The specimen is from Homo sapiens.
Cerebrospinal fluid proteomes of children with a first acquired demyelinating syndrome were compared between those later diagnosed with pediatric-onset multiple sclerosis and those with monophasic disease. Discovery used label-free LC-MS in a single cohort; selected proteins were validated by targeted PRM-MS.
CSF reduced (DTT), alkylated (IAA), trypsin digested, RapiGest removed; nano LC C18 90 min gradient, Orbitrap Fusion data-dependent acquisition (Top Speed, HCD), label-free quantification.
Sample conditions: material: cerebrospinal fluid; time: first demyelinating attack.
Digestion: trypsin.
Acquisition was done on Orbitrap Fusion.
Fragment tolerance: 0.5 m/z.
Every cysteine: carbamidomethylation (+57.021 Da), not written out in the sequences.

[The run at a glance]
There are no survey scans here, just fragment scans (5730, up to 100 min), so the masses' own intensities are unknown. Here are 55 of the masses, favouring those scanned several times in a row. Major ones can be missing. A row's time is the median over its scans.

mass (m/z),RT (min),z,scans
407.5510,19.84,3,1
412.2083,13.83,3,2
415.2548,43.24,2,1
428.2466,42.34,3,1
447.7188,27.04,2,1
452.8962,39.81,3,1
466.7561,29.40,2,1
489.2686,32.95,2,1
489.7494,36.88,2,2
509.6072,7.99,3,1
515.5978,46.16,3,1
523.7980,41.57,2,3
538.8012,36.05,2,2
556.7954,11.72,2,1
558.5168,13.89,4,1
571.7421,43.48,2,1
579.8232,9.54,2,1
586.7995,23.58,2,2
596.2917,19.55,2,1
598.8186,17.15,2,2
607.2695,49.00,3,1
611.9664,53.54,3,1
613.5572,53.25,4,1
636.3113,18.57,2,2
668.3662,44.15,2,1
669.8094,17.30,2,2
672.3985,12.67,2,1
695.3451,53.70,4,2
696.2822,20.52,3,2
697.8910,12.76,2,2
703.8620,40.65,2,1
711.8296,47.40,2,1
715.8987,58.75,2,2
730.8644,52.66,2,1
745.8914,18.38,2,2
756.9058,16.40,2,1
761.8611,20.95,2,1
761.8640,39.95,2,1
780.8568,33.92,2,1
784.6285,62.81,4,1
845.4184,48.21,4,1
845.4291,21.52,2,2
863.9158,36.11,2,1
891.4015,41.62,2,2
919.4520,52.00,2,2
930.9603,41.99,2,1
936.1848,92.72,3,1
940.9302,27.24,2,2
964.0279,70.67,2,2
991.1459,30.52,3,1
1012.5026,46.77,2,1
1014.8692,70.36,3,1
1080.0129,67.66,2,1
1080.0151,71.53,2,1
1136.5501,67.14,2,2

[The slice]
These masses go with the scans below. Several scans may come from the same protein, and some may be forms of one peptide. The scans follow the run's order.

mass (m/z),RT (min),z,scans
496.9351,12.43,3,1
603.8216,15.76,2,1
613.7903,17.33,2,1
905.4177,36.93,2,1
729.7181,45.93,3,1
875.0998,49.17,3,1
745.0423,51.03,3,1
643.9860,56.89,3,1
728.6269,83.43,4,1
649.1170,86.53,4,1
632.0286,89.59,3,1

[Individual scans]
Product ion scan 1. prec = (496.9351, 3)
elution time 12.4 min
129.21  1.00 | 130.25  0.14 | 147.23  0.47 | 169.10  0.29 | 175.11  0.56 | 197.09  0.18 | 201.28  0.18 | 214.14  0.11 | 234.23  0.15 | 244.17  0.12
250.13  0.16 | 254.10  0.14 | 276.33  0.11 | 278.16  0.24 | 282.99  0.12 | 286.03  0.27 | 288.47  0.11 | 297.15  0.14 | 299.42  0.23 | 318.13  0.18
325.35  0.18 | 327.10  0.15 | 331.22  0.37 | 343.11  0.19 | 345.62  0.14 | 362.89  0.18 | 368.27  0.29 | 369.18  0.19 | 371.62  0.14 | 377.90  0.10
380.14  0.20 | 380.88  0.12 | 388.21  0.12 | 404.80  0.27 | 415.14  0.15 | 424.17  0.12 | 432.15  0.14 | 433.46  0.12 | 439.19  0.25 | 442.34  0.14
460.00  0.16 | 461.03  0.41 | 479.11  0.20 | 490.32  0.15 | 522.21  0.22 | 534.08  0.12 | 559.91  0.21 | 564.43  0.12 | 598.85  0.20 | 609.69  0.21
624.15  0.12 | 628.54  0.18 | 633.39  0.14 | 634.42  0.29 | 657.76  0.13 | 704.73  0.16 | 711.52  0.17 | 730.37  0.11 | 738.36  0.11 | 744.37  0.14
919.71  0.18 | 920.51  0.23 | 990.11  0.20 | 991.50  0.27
Labelled peaks: 147.23 -> y(1) +K, 234.23 -> y(2) +S, 331.22 -> y(3) +P, 634.42 -> y(6) +TTT, 559.91 -> y(11) 2+, 609.69 -> y(12) 2+ +V, 175.11 -> b(2) +SS, 250.13 -> b(5) 2+ +PVK, 628.54 -> b(13) 2+, 129.21 -> y(1)-H2O, 254.10 -> b(3)-H2O, 244.17 -> a(3), 432.15 -> y(4) or y(8) 2+
Best hit: SSPVKAGVETTTPSK (very high, 99%)
From: Immunoglobulin lambda constant 2 (IGLC2, P0DOY2) (or a close relative)

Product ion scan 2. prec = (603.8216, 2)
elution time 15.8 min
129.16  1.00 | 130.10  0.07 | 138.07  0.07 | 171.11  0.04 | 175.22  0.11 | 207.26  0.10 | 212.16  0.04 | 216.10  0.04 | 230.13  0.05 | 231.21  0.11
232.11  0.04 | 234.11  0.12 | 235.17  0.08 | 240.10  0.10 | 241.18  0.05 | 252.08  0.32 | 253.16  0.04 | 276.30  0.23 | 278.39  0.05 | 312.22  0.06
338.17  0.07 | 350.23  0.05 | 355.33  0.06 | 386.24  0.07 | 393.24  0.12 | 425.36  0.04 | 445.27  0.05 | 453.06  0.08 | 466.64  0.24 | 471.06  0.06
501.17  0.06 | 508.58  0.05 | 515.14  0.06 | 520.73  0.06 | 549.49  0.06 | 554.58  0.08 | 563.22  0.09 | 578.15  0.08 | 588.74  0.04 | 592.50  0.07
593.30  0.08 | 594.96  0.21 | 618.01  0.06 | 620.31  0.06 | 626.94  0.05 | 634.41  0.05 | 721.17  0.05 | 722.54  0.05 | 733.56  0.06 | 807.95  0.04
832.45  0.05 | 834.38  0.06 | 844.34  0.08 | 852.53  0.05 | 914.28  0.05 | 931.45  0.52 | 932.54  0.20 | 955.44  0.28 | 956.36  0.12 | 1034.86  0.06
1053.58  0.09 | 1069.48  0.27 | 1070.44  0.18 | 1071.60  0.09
Labelled peaks: 276.30 -> y(2) +EK, 501.17 -> y(4) +KP, 393.24 -> y(7) 2+ +GIN, 1069.48 -> y(9) +HF, 834.38 -> b(7), 931.45 -> b(8) +P, 129.16 -> y(1)-H2O, 466.64 -> y(8) 2+ or b(8) 2+, 594.96 -> precursor-H2O 2+, 1070.44 -> y(9) iso1
Best hit: HHFGINKPEK (very high, 99%)
From: Phosphatidylinositide phosphatase SAC2 (INPP5F, Q9Y2H2)

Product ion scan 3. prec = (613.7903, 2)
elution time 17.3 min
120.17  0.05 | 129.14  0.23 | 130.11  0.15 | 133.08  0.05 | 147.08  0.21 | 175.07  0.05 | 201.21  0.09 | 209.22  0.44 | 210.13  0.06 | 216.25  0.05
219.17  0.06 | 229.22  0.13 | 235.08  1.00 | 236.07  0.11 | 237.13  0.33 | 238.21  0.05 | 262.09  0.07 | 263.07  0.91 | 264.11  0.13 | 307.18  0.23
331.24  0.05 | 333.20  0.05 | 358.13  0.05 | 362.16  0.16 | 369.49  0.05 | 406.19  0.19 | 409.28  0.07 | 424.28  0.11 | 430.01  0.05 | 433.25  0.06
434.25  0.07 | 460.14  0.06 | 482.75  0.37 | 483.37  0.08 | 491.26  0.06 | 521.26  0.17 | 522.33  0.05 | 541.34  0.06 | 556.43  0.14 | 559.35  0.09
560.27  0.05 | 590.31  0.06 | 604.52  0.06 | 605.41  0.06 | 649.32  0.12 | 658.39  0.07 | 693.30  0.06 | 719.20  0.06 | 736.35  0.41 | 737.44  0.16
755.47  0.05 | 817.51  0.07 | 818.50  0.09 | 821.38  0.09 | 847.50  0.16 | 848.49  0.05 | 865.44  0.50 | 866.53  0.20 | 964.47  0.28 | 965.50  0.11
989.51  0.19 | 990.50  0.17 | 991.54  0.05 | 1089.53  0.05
Labelled peaks: 147.08 -> y(1) +K, 262.09 -> y(2) +D, 736.35 -> y(6), 491.26 -> b(4), 129.14 -> y(1)-H2O, 847.50 -> y(7)-NH3, 848.49 -> y(7)-NH3 iso1
Best hit: KAYQDMDIDK (high, 90%)
From: Charged multivesicular body protein 4a (CHMP4A, Q9BY43)

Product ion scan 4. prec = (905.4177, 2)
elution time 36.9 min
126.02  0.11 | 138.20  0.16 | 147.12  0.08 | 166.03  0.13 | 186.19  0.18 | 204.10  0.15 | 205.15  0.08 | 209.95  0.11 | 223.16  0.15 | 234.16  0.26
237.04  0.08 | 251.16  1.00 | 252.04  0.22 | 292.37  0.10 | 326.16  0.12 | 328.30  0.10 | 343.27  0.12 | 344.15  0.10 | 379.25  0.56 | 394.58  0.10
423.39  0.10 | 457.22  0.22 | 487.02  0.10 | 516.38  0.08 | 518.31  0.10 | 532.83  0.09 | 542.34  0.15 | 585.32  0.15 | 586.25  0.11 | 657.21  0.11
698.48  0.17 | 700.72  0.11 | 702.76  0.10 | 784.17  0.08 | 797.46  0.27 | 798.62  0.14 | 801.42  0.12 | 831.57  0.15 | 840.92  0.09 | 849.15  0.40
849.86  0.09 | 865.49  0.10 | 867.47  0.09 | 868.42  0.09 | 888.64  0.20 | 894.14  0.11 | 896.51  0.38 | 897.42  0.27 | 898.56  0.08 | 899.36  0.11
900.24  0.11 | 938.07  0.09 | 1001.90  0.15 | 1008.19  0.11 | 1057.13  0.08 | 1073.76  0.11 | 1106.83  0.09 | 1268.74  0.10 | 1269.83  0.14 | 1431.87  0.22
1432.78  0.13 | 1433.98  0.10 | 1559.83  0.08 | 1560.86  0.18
Labelled peaks: 147.12 -> y(1) +K, 784.17 -> y(6), 1431.87 -> y(11), 1559.83 -> y(12) +Q, 849.15 -> y(13) 2+ +H, 251.16 -> b(2) +LH, 379.25 -> b(3) +Q, 223.16 -> a(2), 896.51 -> precursor-H2O 2+, 1432.78 -> y(11) iso1
Best hit: LHQCDVCLRSFSCK (very high, 99%)
From: Zinc finger protein 212 (ZNF212, Q9UDV6)

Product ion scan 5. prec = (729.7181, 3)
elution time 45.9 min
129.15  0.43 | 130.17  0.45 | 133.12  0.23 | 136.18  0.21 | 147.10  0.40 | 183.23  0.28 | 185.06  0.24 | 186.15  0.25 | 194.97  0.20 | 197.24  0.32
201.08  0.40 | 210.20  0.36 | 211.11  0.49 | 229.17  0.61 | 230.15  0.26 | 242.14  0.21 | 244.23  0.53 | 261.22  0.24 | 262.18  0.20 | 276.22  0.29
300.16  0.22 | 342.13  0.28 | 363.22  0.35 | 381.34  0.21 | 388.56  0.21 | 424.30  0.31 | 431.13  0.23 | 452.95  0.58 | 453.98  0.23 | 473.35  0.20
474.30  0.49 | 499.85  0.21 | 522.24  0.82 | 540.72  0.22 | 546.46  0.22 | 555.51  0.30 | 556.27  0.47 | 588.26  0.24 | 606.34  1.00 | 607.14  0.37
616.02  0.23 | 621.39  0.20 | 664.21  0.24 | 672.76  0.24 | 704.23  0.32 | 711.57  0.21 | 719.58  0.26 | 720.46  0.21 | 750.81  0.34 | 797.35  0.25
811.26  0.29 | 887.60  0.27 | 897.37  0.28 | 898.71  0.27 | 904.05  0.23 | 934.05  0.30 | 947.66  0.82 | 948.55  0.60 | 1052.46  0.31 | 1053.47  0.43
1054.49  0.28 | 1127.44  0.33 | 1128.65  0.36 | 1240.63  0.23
Labelled peaks: 147.10 -> y(1) +K, 244.23 -> y(2) +P, 381.34 -> y(3) +H, 606.34 -> y(6) +PGA, 719.58 -> y(7) +I, 947.66 -> y(9) +PM, 474.30 -> y(9) 2+, 797.35 -> b(7), 499.85 -> b(9) 2+ +NS, 1127.44 -> b(10) +E, 1240.63 -> b(11) +I, 904.05 -> b(17) 2+, 129.15 -> y(1)-H2O, 363.22 -> y(3)-H2O, 588.26 -> y(6)-H2O, 555.51 -> b(10)-H2O 2+ or b(5), 607.14 -> y(6) iso1, 948.55 -> y(9) iso1
Best hit: GFPRPLENSEIPMIPGAHPK (very high, 99%)
From: Proline-rich transmembrane protein 3 (PRRT3, Q5FWE3)

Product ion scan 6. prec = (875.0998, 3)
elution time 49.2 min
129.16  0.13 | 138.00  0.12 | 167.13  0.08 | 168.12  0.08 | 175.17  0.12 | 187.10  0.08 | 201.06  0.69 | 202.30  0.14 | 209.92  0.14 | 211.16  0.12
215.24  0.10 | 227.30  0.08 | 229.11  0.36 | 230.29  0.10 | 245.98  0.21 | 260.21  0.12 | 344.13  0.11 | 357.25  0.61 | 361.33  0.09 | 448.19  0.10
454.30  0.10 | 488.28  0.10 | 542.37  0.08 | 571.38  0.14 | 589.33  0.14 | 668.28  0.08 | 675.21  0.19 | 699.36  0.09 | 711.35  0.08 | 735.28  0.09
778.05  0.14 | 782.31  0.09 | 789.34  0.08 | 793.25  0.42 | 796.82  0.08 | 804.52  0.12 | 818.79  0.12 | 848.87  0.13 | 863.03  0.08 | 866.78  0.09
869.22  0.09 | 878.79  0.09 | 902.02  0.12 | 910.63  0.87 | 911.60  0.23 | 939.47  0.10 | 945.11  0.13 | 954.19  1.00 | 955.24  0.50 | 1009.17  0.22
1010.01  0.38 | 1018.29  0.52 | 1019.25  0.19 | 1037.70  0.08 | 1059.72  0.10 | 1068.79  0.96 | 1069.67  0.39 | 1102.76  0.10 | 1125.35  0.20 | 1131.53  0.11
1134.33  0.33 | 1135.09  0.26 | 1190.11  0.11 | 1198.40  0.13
Labelled peaks: 175.17 -> y(1) +R, 668.28 -> y(12) 2+, 711.35 -> y(13) 2+ +S, 818.79 -> y(15) 2+ +TL, 910.63 -> y(17) 2+ +PS, 954.19 -> y(18) 2+ +S, 1018.29 -> y(19) 2+ +Q, 1068.79 -> y(20) 2+ +T, 1134.33 -> y(21) 2+ +M, 1198.40 -> y(22) 2+ +Q, 229.11 -> b(2) +DI, 357.25 -> b(3) +Q, 488.28 -> b(4) +M, 589.33 -> b(5) +T, 804.52 -> b(7) +QS, 571.38 -> b(5)-H2O, 699.36 -> b(6)-H2O, 201.06 -> a(2), 1059.72 -> y(20)-H2O 2+ or y(9)-H2O, 869.22 -> precursor-H2O 3+
Best hit: DIQMTQSPSTLSASVGDRVTITCR (high, 90%)
From: Immunoglobulin kappa light chain (P0DOX7) (or a close relative)

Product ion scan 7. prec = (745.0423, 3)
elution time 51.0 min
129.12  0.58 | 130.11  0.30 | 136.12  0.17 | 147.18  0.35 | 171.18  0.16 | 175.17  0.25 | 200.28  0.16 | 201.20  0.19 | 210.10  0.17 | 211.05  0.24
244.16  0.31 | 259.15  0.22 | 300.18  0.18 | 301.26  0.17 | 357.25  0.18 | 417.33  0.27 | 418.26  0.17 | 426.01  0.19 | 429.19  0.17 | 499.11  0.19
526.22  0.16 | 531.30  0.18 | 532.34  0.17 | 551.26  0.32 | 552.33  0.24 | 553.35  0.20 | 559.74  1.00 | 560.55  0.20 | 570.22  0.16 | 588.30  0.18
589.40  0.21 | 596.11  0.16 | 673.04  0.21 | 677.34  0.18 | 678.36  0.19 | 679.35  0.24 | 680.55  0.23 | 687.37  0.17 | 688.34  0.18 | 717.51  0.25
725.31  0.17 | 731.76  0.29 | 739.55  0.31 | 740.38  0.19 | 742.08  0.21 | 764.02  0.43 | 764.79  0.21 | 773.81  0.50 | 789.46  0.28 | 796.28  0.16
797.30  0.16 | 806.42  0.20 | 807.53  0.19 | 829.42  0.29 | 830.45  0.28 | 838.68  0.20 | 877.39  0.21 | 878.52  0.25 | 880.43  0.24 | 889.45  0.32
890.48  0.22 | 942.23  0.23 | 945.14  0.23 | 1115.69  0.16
Labelled peaks: 175.17 -> y(1) +R, 687.37 -> y(6), 889.45 -> y(8) +SD, 1115.69 -> y(10) +IL, 688.34 -> b(5), 673.04 -> b(10) 2+, 838.68 -> b(13) 2+ +SDE, 945.14 -> b(15) 2+ +VN, 829.42 -> b(13)-H2O 2+, 559.74 -> b(8) 2+ or b(13) 3+, 773.81 -> b(12) 2+ or y(13) 2+, 890.48 -> y(8) iso1
Best hit: FRNNRWEDILSDEVNVAR (very high, 99%)
From: Cartilage acidic protein 1 (CRTAC1, Q9NQ79)

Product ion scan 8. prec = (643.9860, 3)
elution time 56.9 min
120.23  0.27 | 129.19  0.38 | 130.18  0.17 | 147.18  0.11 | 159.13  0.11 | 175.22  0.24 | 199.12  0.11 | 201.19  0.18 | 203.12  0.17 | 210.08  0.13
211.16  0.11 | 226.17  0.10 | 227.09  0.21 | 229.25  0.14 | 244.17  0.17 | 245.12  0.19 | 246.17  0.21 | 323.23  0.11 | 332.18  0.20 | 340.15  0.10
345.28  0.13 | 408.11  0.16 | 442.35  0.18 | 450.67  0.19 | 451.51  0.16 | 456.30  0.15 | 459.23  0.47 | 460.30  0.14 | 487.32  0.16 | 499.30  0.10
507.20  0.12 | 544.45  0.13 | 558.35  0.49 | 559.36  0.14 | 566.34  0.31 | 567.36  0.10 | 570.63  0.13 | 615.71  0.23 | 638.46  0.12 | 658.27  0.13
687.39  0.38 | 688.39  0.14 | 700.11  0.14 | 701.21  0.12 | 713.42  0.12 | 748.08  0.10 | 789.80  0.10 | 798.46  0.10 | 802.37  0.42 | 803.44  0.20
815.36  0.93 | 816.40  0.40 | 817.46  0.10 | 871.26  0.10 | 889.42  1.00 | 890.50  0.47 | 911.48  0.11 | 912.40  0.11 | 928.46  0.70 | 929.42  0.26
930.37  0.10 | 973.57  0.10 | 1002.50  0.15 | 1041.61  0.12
Relative to scan 7, the neutral mass is about 303.17 Da lighter. Recurring here: that scan's y(1), y(6) and y(8).
Labelled peaks: 175.22 -> y(1) +R, 246.17 -> y(2) +A, 345.28 -> y(3) +V, 459.23 -> y(4) +N, 558.35 -> y(5) +V, 687.39 -> y(6) +E, 802.37 -> y(7) +D, 889.42 -> y(8) +S, 1002.50 -> y(9) +L, 815.36 -> b(6), 928.46 -> b(7) +I, 1041.61 -> b(8) +L, 201.19 -> a(2), 159.13 -> imm. W, 460.30 -> y(4) iso1, 559.36 -> y(5) iso1, 688.39 -> y(6) iso1, 803.44 -> y(7) iso1, 816.40 -> b(6) iso1, 890.50 -> y(8) iso1, 929.42 -> b(7) iso1
Best hit: NNRWEDILSDEVNVAR (very high, 99%)
From: Cartilage acidic protein 1 (CRTAC1, Q9NQ79)

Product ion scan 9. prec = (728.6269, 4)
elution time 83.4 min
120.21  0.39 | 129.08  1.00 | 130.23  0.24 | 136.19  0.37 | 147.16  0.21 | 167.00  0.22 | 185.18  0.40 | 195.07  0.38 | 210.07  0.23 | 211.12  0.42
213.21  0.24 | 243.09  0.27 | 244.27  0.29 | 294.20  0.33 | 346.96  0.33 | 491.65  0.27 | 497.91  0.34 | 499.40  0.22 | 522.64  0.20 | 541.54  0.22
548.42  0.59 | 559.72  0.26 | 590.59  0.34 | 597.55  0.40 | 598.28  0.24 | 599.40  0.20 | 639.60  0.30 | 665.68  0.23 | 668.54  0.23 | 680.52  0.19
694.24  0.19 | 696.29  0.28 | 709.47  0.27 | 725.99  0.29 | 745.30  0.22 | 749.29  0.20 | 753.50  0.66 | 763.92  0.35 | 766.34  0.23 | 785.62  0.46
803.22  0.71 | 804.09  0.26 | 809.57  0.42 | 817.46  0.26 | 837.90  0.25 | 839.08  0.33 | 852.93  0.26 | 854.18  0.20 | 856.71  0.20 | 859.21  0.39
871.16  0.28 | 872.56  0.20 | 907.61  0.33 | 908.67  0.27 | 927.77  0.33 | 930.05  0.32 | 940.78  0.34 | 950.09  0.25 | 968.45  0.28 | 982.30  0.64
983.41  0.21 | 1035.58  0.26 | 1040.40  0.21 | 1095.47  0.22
Labelled peaks: 147.16 -> y(1) +K, 294.20 -> y(2) +F, 907.61 -> y(8), 1035.58 -> y(9) +Q, 753.50 -> y(14) 2+, 803.22 -> y(15) 2+ +V, 982.30 -> b(9), 1095.47 -> b(10) +L, 548.42 -> b(10) 2+, 129.08 -> y(1)-H2O, 120.21 -> imm. F, 983.41 -> b(9) iso1
Best hit: TPHAEDMAELVIVGGKDIQGSLQDIFK (very high, 99%)
From: Cadherin-13 (CDH13, P55290)

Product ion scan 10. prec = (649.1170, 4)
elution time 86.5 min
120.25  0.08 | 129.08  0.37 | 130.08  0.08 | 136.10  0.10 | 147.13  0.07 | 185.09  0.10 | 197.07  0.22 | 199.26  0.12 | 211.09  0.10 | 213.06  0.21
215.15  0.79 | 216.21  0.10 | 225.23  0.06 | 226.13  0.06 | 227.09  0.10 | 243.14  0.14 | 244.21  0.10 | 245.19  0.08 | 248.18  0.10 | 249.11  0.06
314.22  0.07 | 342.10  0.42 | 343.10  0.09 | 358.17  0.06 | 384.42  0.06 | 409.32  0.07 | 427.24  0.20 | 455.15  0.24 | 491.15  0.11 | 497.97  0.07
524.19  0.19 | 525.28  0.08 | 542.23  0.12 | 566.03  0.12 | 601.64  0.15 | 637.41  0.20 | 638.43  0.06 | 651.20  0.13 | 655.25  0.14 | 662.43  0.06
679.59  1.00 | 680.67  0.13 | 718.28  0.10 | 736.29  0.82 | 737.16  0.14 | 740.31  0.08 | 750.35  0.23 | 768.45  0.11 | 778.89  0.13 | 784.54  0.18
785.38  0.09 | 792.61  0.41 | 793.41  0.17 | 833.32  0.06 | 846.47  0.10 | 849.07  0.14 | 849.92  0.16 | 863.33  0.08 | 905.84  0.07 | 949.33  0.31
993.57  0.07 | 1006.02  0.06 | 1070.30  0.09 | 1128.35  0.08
Labelled peaks: 147.13 -> y(1) +K, 248.18 -> y(2) +T, 718.28 -> y(6), 846.47 -> y(7) +K, 993.57 -> y(8) +F, 601.64 -> y(10) 2+ +AH, 651.20 -> y(11) 2+ +V, 679.59 -> y(12) 2+ +G, 736.29 -> y(13) 2+ +L, 491.15 -> y(13) 3+, 792.61 -> y(14) 2+ +L, 849.07 -> y(15) 2+ +L, 905.84 -> y(16) 2+ +I, 949.33 -> y(17) 2+ +S, 1006.02 -> y(18) 2+ +I, 1070.30 -> y(19) 2+ +E, 243.14 -> b(2) +EI, 455.15 -> b(4) +PD, 129.08 -> y(1)-H2O, 225.23 -> b(2)-H2O, 215.15 -> a(2), 427.24 -> a(4), 784.54 -> b(7) or y(21) 3+, 120.25 -> imm. F
Best hit: EIPDEISILLLGVAHFKGQWVTK (very high, 99%)
From: Pigment epithelium-derived factor (SERPINF1, P36955)

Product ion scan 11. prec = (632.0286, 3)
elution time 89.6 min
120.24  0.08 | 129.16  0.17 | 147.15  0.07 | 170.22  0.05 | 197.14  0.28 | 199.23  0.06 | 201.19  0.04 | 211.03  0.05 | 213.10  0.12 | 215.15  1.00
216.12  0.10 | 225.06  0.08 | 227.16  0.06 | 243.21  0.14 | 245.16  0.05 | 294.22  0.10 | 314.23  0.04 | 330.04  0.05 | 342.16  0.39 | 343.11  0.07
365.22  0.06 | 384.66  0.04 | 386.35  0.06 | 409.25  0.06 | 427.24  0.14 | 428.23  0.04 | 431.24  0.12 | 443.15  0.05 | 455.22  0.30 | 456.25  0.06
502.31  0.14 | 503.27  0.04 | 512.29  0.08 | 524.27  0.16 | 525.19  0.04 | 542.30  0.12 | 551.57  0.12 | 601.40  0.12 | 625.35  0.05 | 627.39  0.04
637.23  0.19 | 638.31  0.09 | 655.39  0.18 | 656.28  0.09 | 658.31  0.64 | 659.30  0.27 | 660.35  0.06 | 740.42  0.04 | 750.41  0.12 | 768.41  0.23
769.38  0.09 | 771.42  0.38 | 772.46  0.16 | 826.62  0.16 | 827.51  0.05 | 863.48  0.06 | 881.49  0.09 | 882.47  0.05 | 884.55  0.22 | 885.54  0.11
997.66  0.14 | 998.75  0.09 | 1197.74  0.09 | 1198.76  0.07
Relative to scan 10, the neutral mass is about 699.37 Da lighter. The peaks in common include scan 10's b(2), b(4) and y(1). Moved by the same mass, divided by the ion's charge: scan 10's y(8) to 294.22 (y(2) here), y(13) 2+ to 386.35 (y(7) 2+ here).
Labelled peaks: 147.15 -> y(1) +K, 294.22 -> y(2) +F, 431.24 -> y(3) +H, 502.31 -> y(4) +A, 601.40 -> y(5) +V, 658.31 -> y(6) +G, 771.42 -> y(7) +L, 386.35 -> y(7) 2+, 884.55 -> y(8) +L, 997.66 -> y(9) +L, 1197.74 -> y(11) +SI, 826.62 -> y(15) 2+, 551.57 -> y(15) 3+, 243.21 -> b(2) +EI, 455.22 -> b(4) +PD, 129.16 -> y(1)-H2O, 225.06 -> b(2)-H2O, 215.15 -> a(2), 427.24 -> a(4), 120.24 -> imm. F, 456.25 -> b(4) iso1, 503.27 -> y(4) iso1, 659.30 -> y(6) iso1, 772.46 -> y(7) iso1, 885.54 -> y(8) iso1, 998.75 -> y(9) iso1, 1198.76 -> y(11) iso1
Best hit: EIPDEISILLLGVAHFK (very high, 99%)
From: Pigment epithelium-derived factor (SERPINF1, P36955)

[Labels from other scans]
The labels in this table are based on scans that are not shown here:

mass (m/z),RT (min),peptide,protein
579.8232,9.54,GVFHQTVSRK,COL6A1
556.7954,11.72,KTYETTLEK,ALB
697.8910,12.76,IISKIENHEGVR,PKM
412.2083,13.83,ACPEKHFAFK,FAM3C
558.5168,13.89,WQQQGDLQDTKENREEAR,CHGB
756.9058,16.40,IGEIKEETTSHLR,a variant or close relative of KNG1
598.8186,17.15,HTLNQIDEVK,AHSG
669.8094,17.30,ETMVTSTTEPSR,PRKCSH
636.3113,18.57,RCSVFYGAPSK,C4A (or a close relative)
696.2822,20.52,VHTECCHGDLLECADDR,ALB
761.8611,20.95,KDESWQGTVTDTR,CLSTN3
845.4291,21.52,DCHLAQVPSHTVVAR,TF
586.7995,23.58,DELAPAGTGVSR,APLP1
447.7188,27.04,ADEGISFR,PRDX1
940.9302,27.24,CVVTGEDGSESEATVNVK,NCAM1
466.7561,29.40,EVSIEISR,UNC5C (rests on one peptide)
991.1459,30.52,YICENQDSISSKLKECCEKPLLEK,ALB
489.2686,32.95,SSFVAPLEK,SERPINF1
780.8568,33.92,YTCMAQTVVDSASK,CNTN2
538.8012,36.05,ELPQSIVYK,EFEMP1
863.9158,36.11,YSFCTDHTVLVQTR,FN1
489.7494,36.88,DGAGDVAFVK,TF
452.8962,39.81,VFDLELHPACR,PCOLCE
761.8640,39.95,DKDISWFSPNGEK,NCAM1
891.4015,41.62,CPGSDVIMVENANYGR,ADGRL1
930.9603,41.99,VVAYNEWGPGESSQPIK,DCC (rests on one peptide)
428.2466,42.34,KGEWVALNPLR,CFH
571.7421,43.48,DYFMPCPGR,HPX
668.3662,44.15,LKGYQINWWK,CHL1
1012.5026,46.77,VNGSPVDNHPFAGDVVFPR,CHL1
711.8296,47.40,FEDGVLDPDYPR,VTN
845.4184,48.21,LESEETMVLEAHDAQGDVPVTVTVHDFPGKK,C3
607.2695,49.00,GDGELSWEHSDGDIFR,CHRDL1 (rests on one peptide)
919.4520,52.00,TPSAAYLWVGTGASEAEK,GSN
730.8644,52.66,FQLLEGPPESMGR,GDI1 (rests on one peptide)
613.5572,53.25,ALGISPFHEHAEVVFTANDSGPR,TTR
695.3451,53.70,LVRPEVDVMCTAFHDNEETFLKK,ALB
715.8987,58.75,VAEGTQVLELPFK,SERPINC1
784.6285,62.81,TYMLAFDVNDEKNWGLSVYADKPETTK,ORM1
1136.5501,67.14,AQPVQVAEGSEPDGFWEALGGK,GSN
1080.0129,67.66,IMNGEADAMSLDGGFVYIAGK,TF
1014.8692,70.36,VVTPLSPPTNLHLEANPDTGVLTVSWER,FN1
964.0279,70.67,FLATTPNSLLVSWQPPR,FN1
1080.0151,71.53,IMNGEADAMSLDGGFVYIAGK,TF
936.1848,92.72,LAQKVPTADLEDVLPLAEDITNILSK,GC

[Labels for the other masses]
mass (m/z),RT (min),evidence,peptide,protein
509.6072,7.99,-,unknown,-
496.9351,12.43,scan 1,SSPVKAGVETTTPSK,IGLC2 (or a close relative)
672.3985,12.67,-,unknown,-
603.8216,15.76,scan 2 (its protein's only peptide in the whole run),HHFGINKPEK,INPP5F (rests on one peptide)
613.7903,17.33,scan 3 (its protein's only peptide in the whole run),KAYQDMDIDK,CHMP4A (rests on one peptide)
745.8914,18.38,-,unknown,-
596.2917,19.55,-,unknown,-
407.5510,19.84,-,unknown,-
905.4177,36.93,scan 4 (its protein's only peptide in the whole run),LHQCDVCLRSFSCK,ZNF212 (rests on one peptide)
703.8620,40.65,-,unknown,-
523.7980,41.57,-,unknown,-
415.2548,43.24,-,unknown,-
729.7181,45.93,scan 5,GFPRPLENSEIPMIPGAHPK,PRRT3
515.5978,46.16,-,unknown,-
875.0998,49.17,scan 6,DIQMTQSPSTLSASVGDRVTITCR,Immunoglobulin kappa light chain (P0DOX7) (or a close relative)
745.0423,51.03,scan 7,FRNNRWEDILSDEVNVAR,CRTAC1
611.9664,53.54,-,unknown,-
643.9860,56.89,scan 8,NNRWEDILSDEVNVAR,CRTAC1
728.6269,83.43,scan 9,TPHAEDMAELVIVGGKDIQGSLQDIFK,CDH13
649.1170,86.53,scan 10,EIPDEISILLLGVAHFKGQWVTK,SERPINF1
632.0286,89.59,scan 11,EIPDEISILLLGVAHFK,SERPINF1

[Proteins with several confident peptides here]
- Scans 7 and 8: 2 peptides of Cartilage acidic protein 1 (CRTAC1, Q9NQ79). These scans cover residues 152-169 of its 661 residues.
- Scans 10 and 11: 2 peptides of Pigment epithelium-derived factor (SERPINF1, P36955). These scans cover residues 198-220 of its 418 residues.